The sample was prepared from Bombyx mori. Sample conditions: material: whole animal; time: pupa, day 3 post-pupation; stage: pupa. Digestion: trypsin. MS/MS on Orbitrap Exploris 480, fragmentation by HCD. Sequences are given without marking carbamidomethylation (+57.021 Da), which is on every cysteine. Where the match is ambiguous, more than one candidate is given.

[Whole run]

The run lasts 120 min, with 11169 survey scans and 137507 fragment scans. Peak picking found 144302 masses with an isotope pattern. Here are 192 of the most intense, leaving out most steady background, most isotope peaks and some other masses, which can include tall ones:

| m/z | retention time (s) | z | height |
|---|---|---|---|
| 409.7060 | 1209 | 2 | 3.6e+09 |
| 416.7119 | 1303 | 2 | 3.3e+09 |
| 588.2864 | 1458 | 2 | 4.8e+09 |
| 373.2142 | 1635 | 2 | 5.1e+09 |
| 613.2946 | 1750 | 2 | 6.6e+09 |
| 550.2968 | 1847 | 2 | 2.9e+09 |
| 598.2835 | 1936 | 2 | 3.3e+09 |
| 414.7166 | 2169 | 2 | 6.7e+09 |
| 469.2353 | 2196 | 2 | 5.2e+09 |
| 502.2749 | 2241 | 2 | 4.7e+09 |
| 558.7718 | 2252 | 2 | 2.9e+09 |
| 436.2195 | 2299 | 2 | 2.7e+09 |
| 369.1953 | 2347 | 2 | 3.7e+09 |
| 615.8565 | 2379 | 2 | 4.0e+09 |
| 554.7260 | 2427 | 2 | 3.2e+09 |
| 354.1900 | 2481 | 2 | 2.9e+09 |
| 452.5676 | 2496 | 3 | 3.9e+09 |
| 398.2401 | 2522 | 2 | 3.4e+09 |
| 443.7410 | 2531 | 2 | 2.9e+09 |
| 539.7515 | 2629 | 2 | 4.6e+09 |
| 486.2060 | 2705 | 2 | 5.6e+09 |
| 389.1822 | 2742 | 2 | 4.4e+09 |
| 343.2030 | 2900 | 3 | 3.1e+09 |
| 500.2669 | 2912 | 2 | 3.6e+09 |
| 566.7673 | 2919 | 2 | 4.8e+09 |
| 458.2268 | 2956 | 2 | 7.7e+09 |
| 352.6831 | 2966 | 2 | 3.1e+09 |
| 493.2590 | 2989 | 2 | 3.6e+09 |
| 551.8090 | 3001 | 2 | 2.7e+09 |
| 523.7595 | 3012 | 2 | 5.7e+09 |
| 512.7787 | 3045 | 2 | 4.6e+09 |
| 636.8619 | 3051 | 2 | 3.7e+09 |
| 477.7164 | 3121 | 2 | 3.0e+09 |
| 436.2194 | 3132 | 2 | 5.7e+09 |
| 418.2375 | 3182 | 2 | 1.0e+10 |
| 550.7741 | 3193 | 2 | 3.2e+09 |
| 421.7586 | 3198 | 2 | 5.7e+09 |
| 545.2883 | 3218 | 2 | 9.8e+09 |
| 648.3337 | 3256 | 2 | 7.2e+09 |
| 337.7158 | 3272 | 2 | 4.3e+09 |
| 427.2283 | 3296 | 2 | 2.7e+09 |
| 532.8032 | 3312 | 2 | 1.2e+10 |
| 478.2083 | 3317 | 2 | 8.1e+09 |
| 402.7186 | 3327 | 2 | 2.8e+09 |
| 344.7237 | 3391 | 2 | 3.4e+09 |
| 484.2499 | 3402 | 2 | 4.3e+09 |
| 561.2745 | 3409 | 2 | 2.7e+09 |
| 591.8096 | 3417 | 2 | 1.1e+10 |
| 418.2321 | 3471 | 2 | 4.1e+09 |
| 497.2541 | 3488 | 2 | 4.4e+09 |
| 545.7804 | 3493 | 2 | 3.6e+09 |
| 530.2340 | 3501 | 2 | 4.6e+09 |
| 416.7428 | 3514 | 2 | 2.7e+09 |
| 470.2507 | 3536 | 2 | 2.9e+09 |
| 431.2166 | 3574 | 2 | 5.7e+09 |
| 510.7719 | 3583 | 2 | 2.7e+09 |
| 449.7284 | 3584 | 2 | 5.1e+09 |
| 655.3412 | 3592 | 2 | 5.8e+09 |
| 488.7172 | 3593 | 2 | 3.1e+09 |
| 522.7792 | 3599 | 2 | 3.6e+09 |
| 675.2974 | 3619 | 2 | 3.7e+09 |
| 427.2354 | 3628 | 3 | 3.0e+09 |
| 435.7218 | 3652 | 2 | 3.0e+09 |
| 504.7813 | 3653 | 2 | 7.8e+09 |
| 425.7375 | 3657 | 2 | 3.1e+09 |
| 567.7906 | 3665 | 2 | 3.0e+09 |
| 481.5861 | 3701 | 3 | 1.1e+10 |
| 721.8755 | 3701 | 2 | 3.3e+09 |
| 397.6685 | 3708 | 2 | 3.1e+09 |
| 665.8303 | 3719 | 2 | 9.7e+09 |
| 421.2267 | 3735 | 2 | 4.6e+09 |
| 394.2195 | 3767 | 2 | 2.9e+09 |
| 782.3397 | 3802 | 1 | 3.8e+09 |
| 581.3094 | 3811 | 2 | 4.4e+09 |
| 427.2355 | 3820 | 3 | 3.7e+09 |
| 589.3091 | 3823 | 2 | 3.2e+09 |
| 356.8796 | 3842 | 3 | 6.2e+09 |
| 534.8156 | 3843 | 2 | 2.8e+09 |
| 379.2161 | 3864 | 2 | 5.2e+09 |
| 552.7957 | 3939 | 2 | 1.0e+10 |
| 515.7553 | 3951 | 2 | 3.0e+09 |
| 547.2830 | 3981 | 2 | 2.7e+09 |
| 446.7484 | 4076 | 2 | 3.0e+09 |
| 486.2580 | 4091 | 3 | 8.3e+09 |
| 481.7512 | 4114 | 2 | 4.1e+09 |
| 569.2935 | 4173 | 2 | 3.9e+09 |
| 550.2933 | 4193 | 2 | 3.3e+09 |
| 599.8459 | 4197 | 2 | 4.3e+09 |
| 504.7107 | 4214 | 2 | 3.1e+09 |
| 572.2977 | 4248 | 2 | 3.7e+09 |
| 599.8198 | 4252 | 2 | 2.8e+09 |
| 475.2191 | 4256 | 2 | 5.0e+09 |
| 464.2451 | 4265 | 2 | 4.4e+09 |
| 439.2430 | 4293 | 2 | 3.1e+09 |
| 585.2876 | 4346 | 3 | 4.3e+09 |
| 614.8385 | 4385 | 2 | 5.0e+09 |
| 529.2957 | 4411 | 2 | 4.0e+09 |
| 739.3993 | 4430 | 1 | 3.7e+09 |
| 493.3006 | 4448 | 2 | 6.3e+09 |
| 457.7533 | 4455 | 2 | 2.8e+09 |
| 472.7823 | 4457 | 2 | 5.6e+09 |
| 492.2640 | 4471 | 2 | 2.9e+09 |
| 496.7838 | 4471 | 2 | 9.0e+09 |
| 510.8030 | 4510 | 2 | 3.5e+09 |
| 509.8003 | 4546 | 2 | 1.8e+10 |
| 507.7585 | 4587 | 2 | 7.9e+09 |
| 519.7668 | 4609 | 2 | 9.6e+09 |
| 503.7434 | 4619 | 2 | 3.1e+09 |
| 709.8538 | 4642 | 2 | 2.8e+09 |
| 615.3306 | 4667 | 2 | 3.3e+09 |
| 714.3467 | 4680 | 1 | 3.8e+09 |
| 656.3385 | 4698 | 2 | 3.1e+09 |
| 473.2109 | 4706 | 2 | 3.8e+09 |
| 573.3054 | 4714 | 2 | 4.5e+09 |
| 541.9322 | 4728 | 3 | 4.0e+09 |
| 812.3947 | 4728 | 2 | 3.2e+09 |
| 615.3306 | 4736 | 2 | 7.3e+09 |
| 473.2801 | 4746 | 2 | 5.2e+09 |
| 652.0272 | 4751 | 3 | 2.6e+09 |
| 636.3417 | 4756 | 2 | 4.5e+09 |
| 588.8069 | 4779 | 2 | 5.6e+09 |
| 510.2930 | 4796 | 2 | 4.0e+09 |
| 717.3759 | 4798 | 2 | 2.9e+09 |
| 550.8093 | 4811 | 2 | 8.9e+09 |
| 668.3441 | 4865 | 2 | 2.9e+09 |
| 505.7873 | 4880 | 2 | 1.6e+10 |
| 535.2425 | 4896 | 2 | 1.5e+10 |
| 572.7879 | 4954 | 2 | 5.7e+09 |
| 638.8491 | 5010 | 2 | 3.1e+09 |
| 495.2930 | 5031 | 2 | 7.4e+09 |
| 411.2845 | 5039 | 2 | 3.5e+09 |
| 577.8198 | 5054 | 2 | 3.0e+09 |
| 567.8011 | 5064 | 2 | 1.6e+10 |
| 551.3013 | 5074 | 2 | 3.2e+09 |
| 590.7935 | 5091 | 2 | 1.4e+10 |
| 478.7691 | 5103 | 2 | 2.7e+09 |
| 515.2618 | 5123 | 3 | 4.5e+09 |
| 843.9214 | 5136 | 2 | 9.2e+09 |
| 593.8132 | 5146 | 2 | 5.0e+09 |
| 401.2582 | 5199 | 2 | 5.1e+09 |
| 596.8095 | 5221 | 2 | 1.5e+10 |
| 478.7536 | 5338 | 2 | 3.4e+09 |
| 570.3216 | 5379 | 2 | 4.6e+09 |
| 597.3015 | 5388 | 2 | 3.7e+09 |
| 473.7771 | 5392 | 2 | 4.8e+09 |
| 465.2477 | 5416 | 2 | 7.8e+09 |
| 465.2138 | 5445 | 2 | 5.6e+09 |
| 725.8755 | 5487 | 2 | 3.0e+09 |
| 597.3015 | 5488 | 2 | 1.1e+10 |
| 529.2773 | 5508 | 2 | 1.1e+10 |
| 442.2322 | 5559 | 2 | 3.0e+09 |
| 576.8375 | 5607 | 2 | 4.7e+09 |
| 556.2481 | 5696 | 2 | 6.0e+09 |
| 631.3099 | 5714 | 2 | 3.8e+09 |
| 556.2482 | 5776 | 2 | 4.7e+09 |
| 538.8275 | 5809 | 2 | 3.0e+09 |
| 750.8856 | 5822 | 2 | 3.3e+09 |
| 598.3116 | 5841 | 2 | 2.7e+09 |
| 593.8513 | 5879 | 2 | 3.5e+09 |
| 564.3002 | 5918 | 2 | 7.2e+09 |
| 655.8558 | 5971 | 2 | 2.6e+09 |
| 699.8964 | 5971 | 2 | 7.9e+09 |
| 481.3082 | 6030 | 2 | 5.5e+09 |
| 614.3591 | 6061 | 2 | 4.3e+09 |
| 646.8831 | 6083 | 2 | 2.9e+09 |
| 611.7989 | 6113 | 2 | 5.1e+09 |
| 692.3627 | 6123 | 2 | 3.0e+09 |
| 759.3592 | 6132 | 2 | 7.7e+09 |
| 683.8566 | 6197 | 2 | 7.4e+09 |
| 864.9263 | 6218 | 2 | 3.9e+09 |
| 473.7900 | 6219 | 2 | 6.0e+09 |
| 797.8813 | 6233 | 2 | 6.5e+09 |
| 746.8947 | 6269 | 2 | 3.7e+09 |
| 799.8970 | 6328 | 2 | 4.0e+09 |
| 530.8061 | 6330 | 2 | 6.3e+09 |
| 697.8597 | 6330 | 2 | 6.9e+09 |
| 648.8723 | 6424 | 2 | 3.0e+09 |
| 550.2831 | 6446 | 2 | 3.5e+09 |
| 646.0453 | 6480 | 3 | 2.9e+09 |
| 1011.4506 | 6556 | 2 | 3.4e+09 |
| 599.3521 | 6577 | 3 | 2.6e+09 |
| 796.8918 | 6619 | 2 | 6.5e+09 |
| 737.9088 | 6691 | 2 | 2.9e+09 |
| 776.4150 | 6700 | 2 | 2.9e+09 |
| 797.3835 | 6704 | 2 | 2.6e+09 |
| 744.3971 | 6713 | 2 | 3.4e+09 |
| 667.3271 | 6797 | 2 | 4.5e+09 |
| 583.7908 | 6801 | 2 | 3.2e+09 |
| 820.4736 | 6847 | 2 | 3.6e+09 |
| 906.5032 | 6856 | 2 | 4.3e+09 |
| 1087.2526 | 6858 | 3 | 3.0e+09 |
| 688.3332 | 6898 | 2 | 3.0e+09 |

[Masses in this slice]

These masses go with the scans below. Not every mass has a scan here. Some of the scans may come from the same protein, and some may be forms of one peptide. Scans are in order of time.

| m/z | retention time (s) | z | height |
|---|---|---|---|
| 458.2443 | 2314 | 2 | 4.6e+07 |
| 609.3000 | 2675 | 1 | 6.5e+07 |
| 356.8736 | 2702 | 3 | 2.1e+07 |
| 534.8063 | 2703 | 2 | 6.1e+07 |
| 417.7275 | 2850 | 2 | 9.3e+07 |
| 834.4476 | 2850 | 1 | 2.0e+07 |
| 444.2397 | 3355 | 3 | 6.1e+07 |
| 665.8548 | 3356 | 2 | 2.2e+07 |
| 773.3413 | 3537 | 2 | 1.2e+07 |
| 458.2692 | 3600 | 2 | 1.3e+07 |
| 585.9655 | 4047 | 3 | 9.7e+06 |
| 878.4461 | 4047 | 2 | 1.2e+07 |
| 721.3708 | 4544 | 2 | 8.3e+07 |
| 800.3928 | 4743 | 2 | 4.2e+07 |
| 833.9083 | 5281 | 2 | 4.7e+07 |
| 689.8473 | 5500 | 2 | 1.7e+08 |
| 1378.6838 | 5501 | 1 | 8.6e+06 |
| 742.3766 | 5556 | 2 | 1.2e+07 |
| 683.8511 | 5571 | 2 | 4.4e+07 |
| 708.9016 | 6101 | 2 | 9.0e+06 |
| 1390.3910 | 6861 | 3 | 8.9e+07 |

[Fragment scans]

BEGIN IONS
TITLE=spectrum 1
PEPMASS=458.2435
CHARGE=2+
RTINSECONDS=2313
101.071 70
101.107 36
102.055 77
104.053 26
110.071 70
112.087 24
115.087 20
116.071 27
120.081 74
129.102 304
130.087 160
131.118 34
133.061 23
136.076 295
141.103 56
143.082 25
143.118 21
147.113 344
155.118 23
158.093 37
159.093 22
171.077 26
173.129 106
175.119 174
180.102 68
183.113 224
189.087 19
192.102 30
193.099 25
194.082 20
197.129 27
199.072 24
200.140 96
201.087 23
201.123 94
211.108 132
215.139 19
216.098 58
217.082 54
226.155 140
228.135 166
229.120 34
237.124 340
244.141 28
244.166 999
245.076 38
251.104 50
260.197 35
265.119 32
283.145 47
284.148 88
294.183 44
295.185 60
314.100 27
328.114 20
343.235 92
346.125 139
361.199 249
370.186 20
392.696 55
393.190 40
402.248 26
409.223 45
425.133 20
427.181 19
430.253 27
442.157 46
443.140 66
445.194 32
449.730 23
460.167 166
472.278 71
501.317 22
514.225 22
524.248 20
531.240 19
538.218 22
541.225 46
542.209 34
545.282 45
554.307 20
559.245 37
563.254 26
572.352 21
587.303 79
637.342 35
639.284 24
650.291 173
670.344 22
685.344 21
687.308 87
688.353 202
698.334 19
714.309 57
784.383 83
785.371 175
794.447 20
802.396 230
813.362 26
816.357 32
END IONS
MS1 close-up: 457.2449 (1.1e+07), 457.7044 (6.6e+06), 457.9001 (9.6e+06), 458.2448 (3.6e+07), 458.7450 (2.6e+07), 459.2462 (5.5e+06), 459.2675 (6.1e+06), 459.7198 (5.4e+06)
Best match: LNTDEVPK (strong); INTDLDPK (very weak)
More than one peptide fits the precursor and some of the fragments.
Annotated peaks (top candidate):
  244.166 y(2)
  147.113 y(1)
  129.102 y(1)-H2O
  802.396 y(7)
  688.353 y(6)
  785.371 y(7)-NH3
  228.135 b(2)
  460.167 int NTDE
  130.087 y(1)-NH3
  226.155 y(2)-H2O
  346.125 int TDE
  211.108 b(2)-NH3
  200.140 a(2)
  343.235 y(3)
  784.383 y(7)-H2O
  587.303 y(5)
  102.055 immonium E
  472.278 y(4)
  392.696 y(7)-H2O++
  393.190 y(7)-NH3++
  101.107 immonium K
  445.194 int TDEV
  449.730 prec-NH3++
  670.344 y(6)-H2O
  328.114 int TDE-H2O
  427.181 b(4)-NH3

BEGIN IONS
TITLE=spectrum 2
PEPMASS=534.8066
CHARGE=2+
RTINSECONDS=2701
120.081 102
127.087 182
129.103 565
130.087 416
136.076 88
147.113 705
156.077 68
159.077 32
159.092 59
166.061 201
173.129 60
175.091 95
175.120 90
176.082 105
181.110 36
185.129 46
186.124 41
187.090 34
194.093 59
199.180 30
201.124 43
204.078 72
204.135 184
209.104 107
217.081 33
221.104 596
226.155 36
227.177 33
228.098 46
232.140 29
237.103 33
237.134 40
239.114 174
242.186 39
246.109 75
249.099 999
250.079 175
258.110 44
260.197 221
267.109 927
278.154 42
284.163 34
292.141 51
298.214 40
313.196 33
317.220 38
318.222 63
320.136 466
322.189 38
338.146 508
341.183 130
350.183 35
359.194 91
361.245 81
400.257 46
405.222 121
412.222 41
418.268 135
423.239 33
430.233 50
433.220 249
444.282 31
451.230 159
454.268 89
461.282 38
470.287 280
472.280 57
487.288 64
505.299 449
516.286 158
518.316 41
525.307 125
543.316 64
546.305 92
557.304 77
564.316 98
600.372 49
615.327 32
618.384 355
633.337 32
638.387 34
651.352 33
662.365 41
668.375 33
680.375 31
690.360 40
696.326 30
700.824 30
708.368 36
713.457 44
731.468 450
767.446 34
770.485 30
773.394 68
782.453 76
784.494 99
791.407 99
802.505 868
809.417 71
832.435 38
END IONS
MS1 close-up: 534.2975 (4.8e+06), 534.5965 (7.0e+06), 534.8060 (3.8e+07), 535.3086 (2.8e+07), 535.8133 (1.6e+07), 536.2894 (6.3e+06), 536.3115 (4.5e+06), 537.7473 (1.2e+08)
Best match: EHALISGTIK (very strong)
Annotated peaks:
  249.099 b(2)-H2O
  267.109 b(2)
  802.505 y(8)
  147.113 y(1)
  129.103 y(1)-H2O
  338.146 b(3)
  320.136 b(3)-H2O
  731.468 y(7)
  505.299 y(5)
  130.087 y(1)-NH3
  618.384 y(6)
  470.287 y(9)++
  433.220 b(4)-H2O
  260.197 y(2)
  239.114 a(2)
  451.230 b(4)
  418.268 y(4)
  209.104 int HA
  791.407 b(8)-H2O
  784.494 y(8)-H2O
  564.316 b(5)
  546.305 b(5)-H2O
  359.194 int ISGT
  361.245 y(3)
  246.109 int SGT
  809.417 b(8)
  487.288 y(5)-H2O
  173.129 int IS-CO
  600.372 y(6)-H2O
  185.129 int AL
  400.257 y(4)-H2O
  228.098 int SGT-H2O
  713.457 y(7)-H2O
  201.124 int IS
  690.360 b(7)-H2O
  298.214 int ALI
  242.186 y(2)-H2O
  461.282 y(9)-H2O++
  322.189 int HAL
  181.110 int HA-CO
  708.368 b(7)
  651.352 b(6)
  423.239 a(4)
  227.177 int LI
  159.077 int GT
  633.337 b(6)-H2O
  680.375 a(7)
  199.180 int LI-CO

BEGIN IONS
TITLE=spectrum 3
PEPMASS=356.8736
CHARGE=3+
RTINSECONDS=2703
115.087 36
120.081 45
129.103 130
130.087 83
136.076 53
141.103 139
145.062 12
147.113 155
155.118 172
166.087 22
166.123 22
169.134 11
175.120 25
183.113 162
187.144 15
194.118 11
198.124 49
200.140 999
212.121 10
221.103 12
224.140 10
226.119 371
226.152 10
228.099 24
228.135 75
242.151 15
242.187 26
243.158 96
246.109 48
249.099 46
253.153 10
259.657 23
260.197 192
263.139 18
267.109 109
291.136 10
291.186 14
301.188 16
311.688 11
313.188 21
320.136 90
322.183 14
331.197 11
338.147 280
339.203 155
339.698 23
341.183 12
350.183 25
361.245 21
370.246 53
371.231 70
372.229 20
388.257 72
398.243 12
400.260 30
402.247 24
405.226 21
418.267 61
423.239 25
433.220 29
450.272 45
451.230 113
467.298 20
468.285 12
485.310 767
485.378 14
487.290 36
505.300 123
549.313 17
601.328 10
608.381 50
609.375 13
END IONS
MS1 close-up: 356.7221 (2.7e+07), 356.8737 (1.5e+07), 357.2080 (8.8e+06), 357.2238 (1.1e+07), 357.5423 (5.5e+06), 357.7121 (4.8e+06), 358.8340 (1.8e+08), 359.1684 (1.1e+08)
The same neutral mass as scan 2, in a different charge state and at about the same time. The peaks in common include that scan's b(2), b(3), b(4), y(1), y(2), y(3), y(4) and y(5).
Best match: EHALISGTIK (very strong)
Annotated peaks:
  226.119 b(4)++
  338.147 b(3)
  260.197 y(2)
  147.113 y(1)
  129.103 y(1)-H2O
  505.300 y(5)
  451.230 b(4)
  267.109 b(2)
  320.136 b(3)-H2O
  130.087 y(1)-NH3
  371.231 int LISG
  418.267 y(4)
  246.109 int SGT
  249.099 b(2)-H2O
  487.290 y(5)-H2O
  400.260 y(4)-H2O
  433.220 b(4)-H2O
  242.187 y(2)-H2O
  423.239 a(4)
  228.099 int SGT-H2O
  361.245 y(3)
  253.153 y(5)++

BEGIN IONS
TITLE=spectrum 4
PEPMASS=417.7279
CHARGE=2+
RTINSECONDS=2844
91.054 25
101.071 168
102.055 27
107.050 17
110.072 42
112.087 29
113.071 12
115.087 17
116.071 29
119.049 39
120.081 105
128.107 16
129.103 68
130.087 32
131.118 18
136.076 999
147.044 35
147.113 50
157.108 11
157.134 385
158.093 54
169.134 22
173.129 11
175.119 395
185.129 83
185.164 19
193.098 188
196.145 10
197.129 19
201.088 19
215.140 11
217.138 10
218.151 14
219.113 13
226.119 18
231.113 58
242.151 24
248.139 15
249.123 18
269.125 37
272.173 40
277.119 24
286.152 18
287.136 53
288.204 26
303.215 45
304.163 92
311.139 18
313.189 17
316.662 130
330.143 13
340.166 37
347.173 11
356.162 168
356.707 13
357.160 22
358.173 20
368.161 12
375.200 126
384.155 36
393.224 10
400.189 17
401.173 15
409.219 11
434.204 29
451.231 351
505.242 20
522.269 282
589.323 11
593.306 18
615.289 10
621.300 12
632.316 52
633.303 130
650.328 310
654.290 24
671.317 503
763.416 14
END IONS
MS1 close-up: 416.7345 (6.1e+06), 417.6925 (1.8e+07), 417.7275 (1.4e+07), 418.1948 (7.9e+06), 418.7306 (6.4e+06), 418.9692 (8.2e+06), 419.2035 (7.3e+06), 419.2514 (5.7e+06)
Best match: ALQFAER (very strong)
Annotated peaks:
  175.119 y(1)
  157.134 a(2)
  650.328 y(5)
  522.269 y(4)
  101.071 immonium Q
  633.303 y(5)-NH3
  316.662 y(5)-H2O++
  375.200 y(3)
  120.081 immonium F
  304.163 y(2)
  185.129 b(2)
  158.093 y(1)-NH3
  287.136 y(2)-NH3
  632.316 y(5)-H2O
  112.087 immonium R-NH3
  102.055 immonium E
  505.242 y(4)-NH3
  358.173 y(3)-NH3
  286.152 y(2)-H2O
  313.189 b(3)
  763.416 y(6)
  409.219 prec-NH3++
  157.108 y(1)-H2O
  347.173 int QFA

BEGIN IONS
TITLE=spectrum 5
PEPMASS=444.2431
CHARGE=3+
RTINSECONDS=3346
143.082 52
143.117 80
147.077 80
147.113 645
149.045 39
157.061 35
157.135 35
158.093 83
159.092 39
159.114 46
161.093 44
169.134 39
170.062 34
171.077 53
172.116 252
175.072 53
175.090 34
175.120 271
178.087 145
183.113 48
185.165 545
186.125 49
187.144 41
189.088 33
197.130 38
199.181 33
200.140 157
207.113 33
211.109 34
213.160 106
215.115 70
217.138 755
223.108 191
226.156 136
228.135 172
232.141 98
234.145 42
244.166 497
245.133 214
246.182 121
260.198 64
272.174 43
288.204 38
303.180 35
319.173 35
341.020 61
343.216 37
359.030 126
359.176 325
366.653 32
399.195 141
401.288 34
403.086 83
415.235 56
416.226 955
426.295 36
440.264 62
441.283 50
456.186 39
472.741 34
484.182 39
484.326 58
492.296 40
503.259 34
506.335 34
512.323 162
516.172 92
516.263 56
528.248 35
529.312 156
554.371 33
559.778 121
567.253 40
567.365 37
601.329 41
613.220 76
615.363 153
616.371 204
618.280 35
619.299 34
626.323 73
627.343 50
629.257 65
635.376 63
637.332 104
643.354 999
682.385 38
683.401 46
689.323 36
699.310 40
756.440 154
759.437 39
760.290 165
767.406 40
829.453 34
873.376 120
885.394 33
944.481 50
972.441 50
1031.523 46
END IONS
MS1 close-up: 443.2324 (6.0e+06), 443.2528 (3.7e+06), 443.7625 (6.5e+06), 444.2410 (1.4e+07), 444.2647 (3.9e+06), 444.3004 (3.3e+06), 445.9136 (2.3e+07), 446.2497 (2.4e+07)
Best match: LVSSDGHEFIVK (strong)
Annotated peaks:
  147.113 y(1)
  185.165 a(2)
  559.778 y(10)++
  246.182 y(2)
  213.160 b(2)
  635.376 y(5)
  415.235 y(7)++
  516.263 y(9)++
  972.441 b(9)
  944.481 y(8)
  1031.523 y(9)
  506.335 y(4)
  829.453 y(7)
  472.741 y(8)++

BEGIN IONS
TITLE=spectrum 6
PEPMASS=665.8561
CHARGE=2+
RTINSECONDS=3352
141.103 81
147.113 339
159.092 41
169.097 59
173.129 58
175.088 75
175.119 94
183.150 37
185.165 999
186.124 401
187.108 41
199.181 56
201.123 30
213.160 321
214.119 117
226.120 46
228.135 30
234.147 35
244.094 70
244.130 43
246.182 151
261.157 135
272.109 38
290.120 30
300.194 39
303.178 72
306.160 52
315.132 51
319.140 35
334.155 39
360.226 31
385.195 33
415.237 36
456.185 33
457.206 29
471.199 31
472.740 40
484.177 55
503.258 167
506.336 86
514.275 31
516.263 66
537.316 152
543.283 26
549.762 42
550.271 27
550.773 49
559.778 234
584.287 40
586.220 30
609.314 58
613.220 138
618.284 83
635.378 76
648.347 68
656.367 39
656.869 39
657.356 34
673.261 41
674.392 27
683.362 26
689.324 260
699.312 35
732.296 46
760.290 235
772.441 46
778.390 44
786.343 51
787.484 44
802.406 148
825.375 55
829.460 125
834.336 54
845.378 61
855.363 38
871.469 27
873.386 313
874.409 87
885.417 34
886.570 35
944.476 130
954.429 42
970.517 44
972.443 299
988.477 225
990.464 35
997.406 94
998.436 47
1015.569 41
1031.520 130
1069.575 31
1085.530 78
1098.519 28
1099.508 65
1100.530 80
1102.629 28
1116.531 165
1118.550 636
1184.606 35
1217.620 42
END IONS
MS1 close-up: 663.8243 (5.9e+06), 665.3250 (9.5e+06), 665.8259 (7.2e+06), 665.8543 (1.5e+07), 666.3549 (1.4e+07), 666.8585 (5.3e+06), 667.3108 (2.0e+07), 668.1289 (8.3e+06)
Same neutral mass as scan 5, at another charge and at about the same time. The peaks in common include scan 5's y(2), y(4), y(5), y(7), y(7)++, y(9), y(9)++ and y(10)++.
Best match: LVSSDGHEFIVK (very strong)
Annotated peaks:
  185.165 a(2)
  1118.550 y(10)
  147.113 y(1)
  213.160 b(2)
  972.443 b(9)
  559.778 y(10)++
  246.182 y(2)
  1031.520 y(9)
  829.460 y(7)
  506.336 y(4)
  1085.530 b(10)
  635.378 y(5)
  516.263 y(9)++
  169.097 int VS-H2O
  609.314 y(11)++
  825.375 b(8)
  550.773 y(10)-H2O++
  772.441 y(6)
  954.429 b(9)-H2O
  1217.620 y(11)
  187.108 int VS
  300.194 b(3)
  415.237 y(7)++
  1184.606 b(11)
  360.226 int FIV
  471.199 int GHEF

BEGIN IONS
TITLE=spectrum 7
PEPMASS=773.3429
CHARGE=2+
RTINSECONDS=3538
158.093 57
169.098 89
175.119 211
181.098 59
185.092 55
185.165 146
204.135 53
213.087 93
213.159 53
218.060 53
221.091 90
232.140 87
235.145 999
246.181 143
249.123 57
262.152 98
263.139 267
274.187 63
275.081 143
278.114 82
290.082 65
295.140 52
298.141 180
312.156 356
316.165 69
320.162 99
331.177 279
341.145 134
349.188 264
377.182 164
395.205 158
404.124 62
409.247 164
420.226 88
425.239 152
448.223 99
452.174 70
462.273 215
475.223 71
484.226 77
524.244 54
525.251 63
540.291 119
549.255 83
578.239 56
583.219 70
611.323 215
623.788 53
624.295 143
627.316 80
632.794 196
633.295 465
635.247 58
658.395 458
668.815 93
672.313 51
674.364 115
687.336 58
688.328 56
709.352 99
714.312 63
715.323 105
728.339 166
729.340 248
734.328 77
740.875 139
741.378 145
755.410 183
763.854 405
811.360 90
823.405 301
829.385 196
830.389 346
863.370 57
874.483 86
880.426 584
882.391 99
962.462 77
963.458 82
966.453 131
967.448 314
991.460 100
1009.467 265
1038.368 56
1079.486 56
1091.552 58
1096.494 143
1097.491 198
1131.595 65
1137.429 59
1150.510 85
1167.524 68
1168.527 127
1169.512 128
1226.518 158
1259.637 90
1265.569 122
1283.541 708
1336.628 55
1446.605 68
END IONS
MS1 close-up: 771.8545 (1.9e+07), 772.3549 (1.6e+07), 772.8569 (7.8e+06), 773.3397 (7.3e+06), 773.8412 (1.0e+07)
Best match: VYGGCEGPDAMYVK (very strong)
Annotated peaks:
  235.145 a(2)
  1283.541 y(12)
  880.426 y(8)
  823.405 y(7)
  263.139 b(2)
  1009.467 y(9)
  349.188 a(4)
  611.323 y(5)
  377.182 b(4)
  409.247 y(3)
  1226.518 y(11)
  275.081 int GGC
  246.181 y(2)
  341.145 int GPDA
  1169.512 y(10)
  540.291 y(4)
  991.460 y(9)-H2O
  320.162 b(3)
  278.114 int YGG
  1446.605 y(13)
  404.124 int GGCE
  1137.429 b(11)

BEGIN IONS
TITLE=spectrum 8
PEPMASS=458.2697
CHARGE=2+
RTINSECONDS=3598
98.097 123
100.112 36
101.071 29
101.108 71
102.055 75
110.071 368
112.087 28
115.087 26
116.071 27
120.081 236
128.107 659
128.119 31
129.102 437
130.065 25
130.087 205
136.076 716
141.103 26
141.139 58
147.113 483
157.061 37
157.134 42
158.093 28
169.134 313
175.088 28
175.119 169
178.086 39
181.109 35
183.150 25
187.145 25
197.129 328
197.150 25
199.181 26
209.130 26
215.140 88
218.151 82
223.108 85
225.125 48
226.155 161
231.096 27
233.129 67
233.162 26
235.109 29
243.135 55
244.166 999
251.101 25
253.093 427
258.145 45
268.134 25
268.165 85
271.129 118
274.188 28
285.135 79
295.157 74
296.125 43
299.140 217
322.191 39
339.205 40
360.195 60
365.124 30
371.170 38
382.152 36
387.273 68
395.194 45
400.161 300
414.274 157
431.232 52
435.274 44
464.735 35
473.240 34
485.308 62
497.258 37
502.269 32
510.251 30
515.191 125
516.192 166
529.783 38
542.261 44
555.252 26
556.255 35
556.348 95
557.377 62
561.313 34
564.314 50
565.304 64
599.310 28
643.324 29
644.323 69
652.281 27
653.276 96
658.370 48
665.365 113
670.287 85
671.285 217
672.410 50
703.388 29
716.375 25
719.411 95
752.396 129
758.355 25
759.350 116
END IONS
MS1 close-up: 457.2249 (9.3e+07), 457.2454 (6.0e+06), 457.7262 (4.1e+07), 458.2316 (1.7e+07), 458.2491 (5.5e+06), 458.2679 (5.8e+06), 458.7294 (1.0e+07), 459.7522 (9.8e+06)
Best match: LVM[Oxidation]AIQPK (weak)
Annotated peaks:
  244.166 y(2)
  147.113 y(1)
  129.102 y(1)-H2O
  130.087 y(1)-NH3
  226.155 y(2)-H2O
  752.396 b(7)-NH3
  556.348 y(5)
  101.108 immonium K
  485.308 y(4)
  360.195 b(3)
  431.232 b(4)
  101.071 immonium Q
  703.388 y(6)

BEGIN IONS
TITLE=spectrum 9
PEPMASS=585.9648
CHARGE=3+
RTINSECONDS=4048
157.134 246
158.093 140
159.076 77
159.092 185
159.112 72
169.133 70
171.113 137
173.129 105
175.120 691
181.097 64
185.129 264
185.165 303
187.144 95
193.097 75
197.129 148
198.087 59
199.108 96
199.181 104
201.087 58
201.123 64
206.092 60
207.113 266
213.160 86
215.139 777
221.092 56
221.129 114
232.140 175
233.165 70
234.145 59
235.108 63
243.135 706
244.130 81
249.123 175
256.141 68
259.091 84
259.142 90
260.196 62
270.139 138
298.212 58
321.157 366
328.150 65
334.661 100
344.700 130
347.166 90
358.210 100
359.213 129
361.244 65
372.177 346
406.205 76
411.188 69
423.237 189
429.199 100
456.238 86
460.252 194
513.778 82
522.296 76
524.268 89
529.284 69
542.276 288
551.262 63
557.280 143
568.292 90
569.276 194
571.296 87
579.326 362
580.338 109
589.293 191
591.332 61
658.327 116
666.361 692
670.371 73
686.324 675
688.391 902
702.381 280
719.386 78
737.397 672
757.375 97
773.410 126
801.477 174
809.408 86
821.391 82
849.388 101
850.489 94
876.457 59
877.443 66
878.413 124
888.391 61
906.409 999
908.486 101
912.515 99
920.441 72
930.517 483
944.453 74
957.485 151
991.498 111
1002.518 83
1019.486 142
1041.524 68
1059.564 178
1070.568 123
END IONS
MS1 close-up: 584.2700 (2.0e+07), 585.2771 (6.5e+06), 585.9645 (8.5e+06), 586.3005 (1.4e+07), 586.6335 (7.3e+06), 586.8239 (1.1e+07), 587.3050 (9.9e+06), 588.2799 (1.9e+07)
Best match: RANNTEYGLASGVFTR (very strong)
Annotated peaks:
  906.409 b(8)
  666.361 y(6)
  175.120 y(1)
  686.324 b(6)
  737.397 y(7)
  579.326 y(5)
  423.237 y(3)
  557.280 b(5)
  1019.486 b(9)
  158.093 y(1)-NH3
  270.139 b(5)-H2O++
  878.413 a(8)
  1070.568 y(10)
  658.327 b(13)-H2O++
  991.498 a(9)
  849.388 b(7)
  334.661 b(6)-H2O++
  850.489 y(8)
  259.142 y(2)-NH3
  456.238 b(4)
  821.391 a(7)
  244.130 int SGV
  719.386 y(7)-H2O
  406.205 y(3)-NH3
  529.284 a(5)
  888.391 b(8)-H2O

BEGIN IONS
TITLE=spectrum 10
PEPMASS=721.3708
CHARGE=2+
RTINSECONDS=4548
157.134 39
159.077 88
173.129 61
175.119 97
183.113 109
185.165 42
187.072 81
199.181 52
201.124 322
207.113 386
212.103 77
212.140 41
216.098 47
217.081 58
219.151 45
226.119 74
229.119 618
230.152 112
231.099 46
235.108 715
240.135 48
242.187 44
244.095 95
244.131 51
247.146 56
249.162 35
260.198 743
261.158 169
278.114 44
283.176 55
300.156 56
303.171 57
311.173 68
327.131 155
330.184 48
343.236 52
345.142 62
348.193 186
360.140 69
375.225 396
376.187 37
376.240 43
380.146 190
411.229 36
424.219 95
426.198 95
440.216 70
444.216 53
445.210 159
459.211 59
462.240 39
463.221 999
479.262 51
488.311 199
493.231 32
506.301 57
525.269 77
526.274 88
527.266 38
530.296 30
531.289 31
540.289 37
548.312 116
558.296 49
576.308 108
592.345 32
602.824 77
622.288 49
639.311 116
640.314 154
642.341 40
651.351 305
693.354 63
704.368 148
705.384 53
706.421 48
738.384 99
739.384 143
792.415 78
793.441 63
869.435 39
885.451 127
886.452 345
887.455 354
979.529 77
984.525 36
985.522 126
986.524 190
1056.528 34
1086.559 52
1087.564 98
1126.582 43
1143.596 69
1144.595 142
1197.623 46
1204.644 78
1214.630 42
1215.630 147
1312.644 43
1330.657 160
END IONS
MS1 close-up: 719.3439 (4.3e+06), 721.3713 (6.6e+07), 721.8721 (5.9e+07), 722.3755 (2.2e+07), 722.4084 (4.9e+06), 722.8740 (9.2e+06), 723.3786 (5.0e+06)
Best match: IDAGTVFVNTYNK (very strong)
Annotated peaks:
  229.119 b(2)
  201.124 a(2)
  261.158 y(2)
  704.368 b(7)
  885.451 y(7)
  639.311 y(5)
  738.384 y(6)
  424.219 y(3)
  525.269 y(4)
  440.216 b(5)-H2O
  300.156 b(3)
  244.131 y(2)-NH3
  622.288 y(5)-NH3
  984.525 y(8)

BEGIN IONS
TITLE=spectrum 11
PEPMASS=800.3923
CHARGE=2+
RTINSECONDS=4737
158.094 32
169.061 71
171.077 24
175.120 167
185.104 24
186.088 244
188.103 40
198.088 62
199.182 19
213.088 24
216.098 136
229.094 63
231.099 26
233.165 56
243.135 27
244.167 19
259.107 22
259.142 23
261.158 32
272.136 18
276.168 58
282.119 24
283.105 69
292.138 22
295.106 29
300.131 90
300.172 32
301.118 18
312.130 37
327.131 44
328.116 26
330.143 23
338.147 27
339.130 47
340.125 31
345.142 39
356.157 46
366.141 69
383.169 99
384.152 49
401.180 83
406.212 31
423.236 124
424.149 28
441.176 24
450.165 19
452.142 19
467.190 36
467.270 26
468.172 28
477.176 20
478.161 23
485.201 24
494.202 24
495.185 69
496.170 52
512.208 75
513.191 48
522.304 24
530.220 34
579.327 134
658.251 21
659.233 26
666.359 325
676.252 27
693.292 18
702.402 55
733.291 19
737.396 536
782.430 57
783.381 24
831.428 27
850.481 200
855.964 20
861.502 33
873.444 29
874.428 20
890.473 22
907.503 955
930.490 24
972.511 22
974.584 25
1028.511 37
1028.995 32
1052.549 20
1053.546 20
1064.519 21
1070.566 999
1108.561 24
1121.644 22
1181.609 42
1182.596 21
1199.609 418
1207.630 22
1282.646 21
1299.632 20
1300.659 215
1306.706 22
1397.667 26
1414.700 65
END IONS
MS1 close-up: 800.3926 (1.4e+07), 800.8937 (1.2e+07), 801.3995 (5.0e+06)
Against scan 9, this peptide measures about 156.10 Da lighter. The peaks in common include that scan's y(1), y(3), y(5), y(6), y(7), y(8) and y(10). Shifted by that mass: that scan's b(4) to 300.131 (b(3) here), b(5) to 401.180 (b(4) here), b(6) to 530.220 (b(5) here), b(7) to 693.292 (b(6) here).
Best match: ANNTEYGLASGVFTR (very strong)
Annotated peaks:
  1070.566 y(10)
  907.503 y(9)
  737.396 y(7)
  1199.609 y(11)
  666.359 y(6)
  186.088 b(2)
  1300.659 y(12)
  850.481 y(8)
  175.120 y(1)
  216.098 int NT
  579.327 y(5)
  423.236 y(3)
  383.169 b(4)-H2O
  300.131 b(3)
  401.180 b(4)
  512.208 b(5)-H2O
  169.061 b(2)-NH3
  283.105 b(3)-NH3
  1414.700 y(13)
  229.094 int NN
  198.088 int NT-H2O
  276.168 y(2)
  384.152 b(4)-NH3
  513.191 b(5)-NH3
  327.131 int NTE-H2O
  1181.609 y(11)-H2O
  188.103 int NT-CO
  345.142 int NTE
  312.130 int NNT-H2O
  530.220 b(5)
  158.094 a(2)
  406.212 y(3)-NH3
  1397.667 y(13)-NH3
  231.099 int TE
  282.119 b(3)-H2O
  522.304 y(4)
  213.088 int TE-H2O
  330.143 int NNT
  259.142 y(2)-NH3
  890.473 y(9)-NH3
  1282.646 y(12)-H2O
  1053.546 y(10)-NH3
  1052.549 y(10)-H2O
  693.292 b(6)
  272.136 a(3)

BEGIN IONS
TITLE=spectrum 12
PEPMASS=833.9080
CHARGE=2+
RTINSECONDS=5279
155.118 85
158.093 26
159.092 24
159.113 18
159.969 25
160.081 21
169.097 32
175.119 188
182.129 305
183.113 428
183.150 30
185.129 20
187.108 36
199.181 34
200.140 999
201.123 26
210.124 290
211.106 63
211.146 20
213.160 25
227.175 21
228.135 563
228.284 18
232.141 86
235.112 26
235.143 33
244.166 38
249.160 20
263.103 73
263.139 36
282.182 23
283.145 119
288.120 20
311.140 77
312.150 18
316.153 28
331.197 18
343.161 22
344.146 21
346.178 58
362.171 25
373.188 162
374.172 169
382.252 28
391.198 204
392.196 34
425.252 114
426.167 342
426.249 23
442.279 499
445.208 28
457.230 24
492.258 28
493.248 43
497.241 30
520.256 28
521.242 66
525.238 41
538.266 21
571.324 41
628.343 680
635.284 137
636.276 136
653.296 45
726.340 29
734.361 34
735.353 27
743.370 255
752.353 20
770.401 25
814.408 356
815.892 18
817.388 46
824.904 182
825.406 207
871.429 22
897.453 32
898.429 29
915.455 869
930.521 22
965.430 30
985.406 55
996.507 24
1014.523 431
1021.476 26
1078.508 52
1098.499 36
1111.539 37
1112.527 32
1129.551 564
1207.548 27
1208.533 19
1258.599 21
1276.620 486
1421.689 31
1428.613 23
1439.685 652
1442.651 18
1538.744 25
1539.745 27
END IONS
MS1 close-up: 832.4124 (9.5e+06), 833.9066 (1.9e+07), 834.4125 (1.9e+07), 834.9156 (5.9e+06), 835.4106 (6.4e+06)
Best match: QVYFDVTADGEPLGR (very strong)
Annotated peaks:
  200.140 a(2)
  915.455 y(9)
  628.343 y(6)
  1439.685 y(13)
  1129.551 y(11)
  228.135 b(2)
  442.279 y(4)
  1276.620 y(12)
  1014.523 y(10)
  183.113 int VT-H2O
  814.408 y(8)
  426.167 int YFD
  210.124 b(2)-H2O
  743.370 y(7)
  825.406 prec-H2O++ isotope
  391.198 b(3)
  175.119 y(1)
  824.904 prec-H2O++
  374.172 b(3)-NH3
  373.188 b(3)-H2O
  635.284 b(5)-H2O
  283.145 int YF-CO
  425.252 y(4)-NH3
  232.141 y(2)
  311.140 int YF
  263.103 int FD
  521.242 b(4)-NH3
  211.106 b(2)-NH3
  653.296 b(5)
  571.324 y(5)
  525.238 int VYFD
  1111.539 y(11)-H2O
  263.139 int VY
  235.143 int VY-CO
  1112.527 y(11)-NH3
  897.453 y(9)-H2O
  183.150 int PL-CO
  726.340 y(7)-NH3
  898.429 y(9)-NH3
  316.153 int DVT
  520.256 b(4)-H2O
  1539.745 y(14) isotope
  201.123 int VT
  158.093 y(1)-NH3
  362.171 int FDV
  1538.744 y(14)
  996.507 y(10)-H2O
  1258.599 y(12)-H2O
  538.266 b(4)
  211.146 int PL
  288.120 int TAD

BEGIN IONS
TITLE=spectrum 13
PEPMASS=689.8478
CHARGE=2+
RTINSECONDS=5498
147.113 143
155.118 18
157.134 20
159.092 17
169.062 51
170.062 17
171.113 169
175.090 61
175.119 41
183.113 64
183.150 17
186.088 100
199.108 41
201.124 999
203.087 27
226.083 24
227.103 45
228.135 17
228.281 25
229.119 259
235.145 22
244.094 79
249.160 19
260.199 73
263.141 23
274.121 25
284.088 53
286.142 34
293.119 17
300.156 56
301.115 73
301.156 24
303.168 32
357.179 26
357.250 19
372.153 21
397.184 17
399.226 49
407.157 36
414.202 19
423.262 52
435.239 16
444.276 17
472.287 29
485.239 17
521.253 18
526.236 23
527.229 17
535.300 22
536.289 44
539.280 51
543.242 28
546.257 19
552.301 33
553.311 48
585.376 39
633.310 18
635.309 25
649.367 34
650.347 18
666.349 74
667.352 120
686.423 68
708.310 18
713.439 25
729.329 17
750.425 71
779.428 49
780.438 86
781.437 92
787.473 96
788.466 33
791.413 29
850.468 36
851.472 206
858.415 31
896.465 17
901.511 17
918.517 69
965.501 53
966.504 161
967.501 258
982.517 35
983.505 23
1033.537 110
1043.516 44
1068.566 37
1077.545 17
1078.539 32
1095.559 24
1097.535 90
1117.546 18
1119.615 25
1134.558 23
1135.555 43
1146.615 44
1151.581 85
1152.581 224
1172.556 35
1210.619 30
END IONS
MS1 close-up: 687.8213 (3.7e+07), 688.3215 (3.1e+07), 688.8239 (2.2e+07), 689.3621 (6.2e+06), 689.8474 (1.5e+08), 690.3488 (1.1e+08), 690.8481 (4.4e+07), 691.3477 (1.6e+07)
Best match: DLGQDALNEYLK (very strong)
Annotated peaks:
  201.124 a(2)
  229.119 b(2)
  147.113 y(1)
  666.349 y(5)
  301.115 int GQD
  260.199 y(2)
  300.156 int DAL
  965.501 y(8)
  423.262 y(3)
  779.428 y(6)
  850.468 y(7)
  407.157 int NEY
  286.142 b(3)
  552.301 y(4)
  357.179 int LNE
  372.153 int GQDA
  414.202 b(4)

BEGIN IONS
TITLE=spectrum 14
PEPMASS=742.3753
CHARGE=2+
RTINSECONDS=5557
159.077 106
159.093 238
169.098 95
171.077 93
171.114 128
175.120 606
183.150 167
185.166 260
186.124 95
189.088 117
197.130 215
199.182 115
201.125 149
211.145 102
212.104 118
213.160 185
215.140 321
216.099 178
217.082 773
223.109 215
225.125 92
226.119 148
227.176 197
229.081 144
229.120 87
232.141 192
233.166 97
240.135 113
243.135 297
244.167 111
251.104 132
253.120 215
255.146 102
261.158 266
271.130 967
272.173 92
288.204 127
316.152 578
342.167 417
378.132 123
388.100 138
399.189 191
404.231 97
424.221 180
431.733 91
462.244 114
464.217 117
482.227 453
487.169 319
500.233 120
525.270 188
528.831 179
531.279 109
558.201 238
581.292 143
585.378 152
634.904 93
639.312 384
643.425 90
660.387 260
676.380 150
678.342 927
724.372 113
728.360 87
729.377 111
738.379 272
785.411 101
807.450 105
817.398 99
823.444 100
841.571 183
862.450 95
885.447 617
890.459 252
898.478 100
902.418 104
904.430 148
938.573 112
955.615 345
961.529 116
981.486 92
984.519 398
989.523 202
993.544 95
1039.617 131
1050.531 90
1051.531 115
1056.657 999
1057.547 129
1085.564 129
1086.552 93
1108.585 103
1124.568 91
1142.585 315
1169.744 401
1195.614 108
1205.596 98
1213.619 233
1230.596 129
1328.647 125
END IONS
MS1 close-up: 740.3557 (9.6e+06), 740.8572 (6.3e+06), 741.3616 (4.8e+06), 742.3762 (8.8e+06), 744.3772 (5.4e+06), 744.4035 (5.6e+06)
Against scan 10, the neutral mass is about 42.01 Da heavier. Recurring here: that scan's y(2), y(3), y(4), y(5), y(6), y(7) and y(8). Shifted by that mass: that scan's b(2) to 271.130, b(3) to 342.167.
Best match: [Acetyl]-IDAGTVFVNTYNK (strong)
Annotated peaks:
  271.130 b(2)
  885.447 y(7)
  482.227 b(5)-H2O
  342.167 b(3)
  984.519 y(8)
  639.312 y(5)
  1142.585 y(10)
  243.135 a(2)
  738.379 y(6)
  261.158 y(2)
  1213.619 y(11)
  253.120 b(2)-H2O
  399.189 b(4)
  525.270 y(4)
  424.221 y(3)
  581.292 b(6)-H2O
  1085.564 y(9)
  1328.647 y(12)
  500.233 b(5)
  1195.614 y(11)-H2O
  1205.596 b(11)-H2O
  1124.568 y(10)-H2O
  728.360 b(7)-H2O

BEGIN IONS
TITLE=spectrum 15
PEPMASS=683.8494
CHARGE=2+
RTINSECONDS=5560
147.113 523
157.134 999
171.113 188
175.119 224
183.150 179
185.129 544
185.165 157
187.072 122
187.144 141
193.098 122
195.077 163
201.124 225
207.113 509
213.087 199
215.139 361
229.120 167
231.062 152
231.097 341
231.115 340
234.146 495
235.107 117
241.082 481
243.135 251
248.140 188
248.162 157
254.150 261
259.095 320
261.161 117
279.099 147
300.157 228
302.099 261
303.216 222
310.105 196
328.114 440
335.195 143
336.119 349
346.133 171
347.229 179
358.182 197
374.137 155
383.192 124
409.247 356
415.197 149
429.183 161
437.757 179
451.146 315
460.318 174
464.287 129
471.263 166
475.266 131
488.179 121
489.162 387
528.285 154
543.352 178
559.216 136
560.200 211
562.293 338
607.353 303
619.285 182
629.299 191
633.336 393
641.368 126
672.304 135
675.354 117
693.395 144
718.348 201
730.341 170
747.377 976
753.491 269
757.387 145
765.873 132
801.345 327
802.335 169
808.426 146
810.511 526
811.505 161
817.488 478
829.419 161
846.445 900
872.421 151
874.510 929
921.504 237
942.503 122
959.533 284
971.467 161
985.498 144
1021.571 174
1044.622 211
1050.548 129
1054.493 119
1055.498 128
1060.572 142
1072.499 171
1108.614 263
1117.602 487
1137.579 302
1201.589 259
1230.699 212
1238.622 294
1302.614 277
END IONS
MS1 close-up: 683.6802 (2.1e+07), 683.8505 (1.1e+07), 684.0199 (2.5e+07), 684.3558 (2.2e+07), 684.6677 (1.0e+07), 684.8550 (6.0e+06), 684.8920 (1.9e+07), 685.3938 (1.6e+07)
Best match: EESFGPIM[Oxidation]IISK (very strong)
Annotated peaks:
  874.510 y(8)
  810.511 y(8)-CH4SO
  147.113 y(1)
  234.146 y(2)
  241.082 b(2)-H2O
  817.488 y(7)
  328.114 b(3)-H2O
  409.247 y(7)++
  231.097 a(2)
  259.095 b(2)
  607.353 y(5)
  753.491 y(7)-CH4SO
  1108.614 y(10)
  358.182 int PIM[Oxidation]
  347.229 y(3)
  437.757 y(8)++
  543.352 y(5)-CH4SO
  1021.571 y(9)
  460.318 y(4)
  471.263 int PIM[Oxidation]I

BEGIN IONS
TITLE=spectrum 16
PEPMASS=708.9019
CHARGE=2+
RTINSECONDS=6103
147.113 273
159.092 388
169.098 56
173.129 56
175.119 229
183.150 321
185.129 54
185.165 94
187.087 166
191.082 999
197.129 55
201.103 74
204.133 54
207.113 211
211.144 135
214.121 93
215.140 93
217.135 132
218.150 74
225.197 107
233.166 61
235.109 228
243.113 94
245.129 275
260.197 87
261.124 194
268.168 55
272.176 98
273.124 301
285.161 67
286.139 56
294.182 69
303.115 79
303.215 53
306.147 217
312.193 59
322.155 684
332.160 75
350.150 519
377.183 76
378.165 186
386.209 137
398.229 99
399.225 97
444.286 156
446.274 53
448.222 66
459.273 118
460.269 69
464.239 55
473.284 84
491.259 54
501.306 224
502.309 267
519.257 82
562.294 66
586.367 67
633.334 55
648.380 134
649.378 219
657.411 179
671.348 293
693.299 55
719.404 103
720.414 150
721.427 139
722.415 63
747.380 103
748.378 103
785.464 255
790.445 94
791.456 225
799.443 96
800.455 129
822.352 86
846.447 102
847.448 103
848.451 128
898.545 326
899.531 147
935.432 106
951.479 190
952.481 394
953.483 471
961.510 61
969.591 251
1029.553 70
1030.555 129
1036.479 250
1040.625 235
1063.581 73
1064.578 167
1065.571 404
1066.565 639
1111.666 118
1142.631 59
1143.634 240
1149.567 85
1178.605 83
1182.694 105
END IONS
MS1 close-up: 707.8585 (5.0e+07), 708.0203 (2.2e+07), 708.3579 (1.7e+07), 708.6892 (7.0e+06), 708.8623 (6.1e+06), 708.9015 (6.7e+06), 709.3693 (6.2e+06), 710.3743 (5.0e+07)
Best match: AYAAAALQALGGLAR (very strong)
Annotated peaks:
  898.545 y(9)
  785.464 y(8)
  969.591 y(10)
  1040.625 y(11)
  175.119 y(1)
  235.109 b(2)
  306.147 b(3)
  207.113 a(2)
  657.411 y(7)
  1111.666 y(12)
  1182.694 y(13)
  473.284 y(5)
  519.257 b(6)
  377.183 b(4)
  586.367 y(6)
  448.222 b(5)
  491.259 a(6)

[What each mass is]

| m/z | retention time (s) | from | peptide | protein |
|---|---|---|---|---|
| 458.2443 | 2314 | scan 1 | LNTDEVPK | Peptidyl-prolyl cis-trans isomerase (A0A8R2HRR1) |
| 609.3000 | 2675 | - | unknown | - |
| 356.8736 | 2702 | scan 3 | EHALISGTIK | Elongin-C (A0A8R2HSB7) |
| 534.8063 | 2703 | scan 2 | EHALISGTIK | Elongin-C (A0A8R2HSB7) |
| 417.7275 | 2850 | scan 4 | ALQFAER | 10-formyltetrahydrofolate dehydrogenase (A0A8R2M4A7) |
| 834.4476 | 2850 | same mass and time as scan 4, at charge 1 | ALQFAER | 10-formyltetrahydrofolate dehydrogenase (A0A8R2M4A7) |
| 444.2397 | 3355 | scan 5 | LVSSDGHEFIVK | Elongin-C (A0A8R2HSB7) |
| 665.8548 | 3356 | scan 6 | LVSSDGHEFIVK | Elongin-C (A0A8R2HSB7) |
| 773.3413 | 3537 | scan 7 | VYGGCEGPDAMYVK | Elongin-C (A0A8R2HSB7) |
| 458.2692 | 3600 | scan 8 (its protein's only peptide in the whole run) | LVM[Oxidation]AIQPK (uncertain) | Beta-chimaerin (A0A8R2AP25), if the peptide is right (rests on one peptide) |
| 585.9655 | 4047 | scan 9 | RANNTEYGLASGVFTR | 10-formyltetrahydrofolate dehydrogenase (A0A8R2M4A7) |
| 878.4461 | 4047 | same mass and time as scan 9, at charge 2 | RANNTEYGLASGVFTR | 10-formyltetrahydrofolate dehydrogenase (A0A8R2M4A7) |
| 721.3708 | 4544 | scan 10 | IDAGTVFVNTYNK | 10-formyltetrahydrofolate dehydrogenase (A0A8R2M4A7) |
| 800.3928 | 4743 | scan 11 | ANNTEYGLASGVFTR | 10-formyltetrahydrofolate dehydrogenase (A0A8R2M4A7) |
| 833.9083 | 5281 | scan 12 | QVYFDVTADGEPLGR | Peptidyl-prolyl cis-trans isomerase (A0A8R2HRR1) |
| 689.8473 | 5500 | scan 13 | DLGQDALNEYLK | 10-formyltetrahydrofolate dehydrogenase (A0A8R2M4A7) |
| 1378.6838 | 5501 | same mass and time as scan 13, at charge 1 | DLGQDALNEYLK | 10-formyltetrahydrofolate dehydrogenase (A0A8R2M4A7) |
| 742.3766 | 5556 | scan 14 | [Acetyl]-IDAGTVFVNTYNK | 10-formyltetrahydrofolate dehydrogenase (A0A8R2M4A7) |
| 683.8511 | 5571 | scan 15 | EESFGPIM[Oxidation]IISK | 10-formyltetrahydrofolate dehydrogenase (A0A8R2M4A7) |
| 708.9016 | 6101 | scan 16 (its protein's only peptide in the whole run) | AYAAAALQALGGLAR | PX domain-containing protein (A0A8R2R6D4) (rests on one peptide) |
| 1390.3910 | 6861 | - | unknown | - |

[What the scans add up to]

- Scans 1 and 12: 2 peptides of Peptidyl-prolyl cis-trans isomerase (692862, A0A8R2HRR1). These scans cover residues 37-51 and 56-63 of its 206 residues.
- Scans 2, 3, 5, 6 and 7: 3 peptides of Elongin-C (732948, A0A8R2HSB7). These scans cover residues 44-69 and 71-80 of its 149 residues.
- Scans 4, 9, 10, 11, 13, 14 and 15: 6 peptides of 10-formyltetrahydrofolate dehydrogenase (A0A8R2M4A7). These scans cover residues 827-838, 850-865, 870-889 and 907-918 of its 926 residues.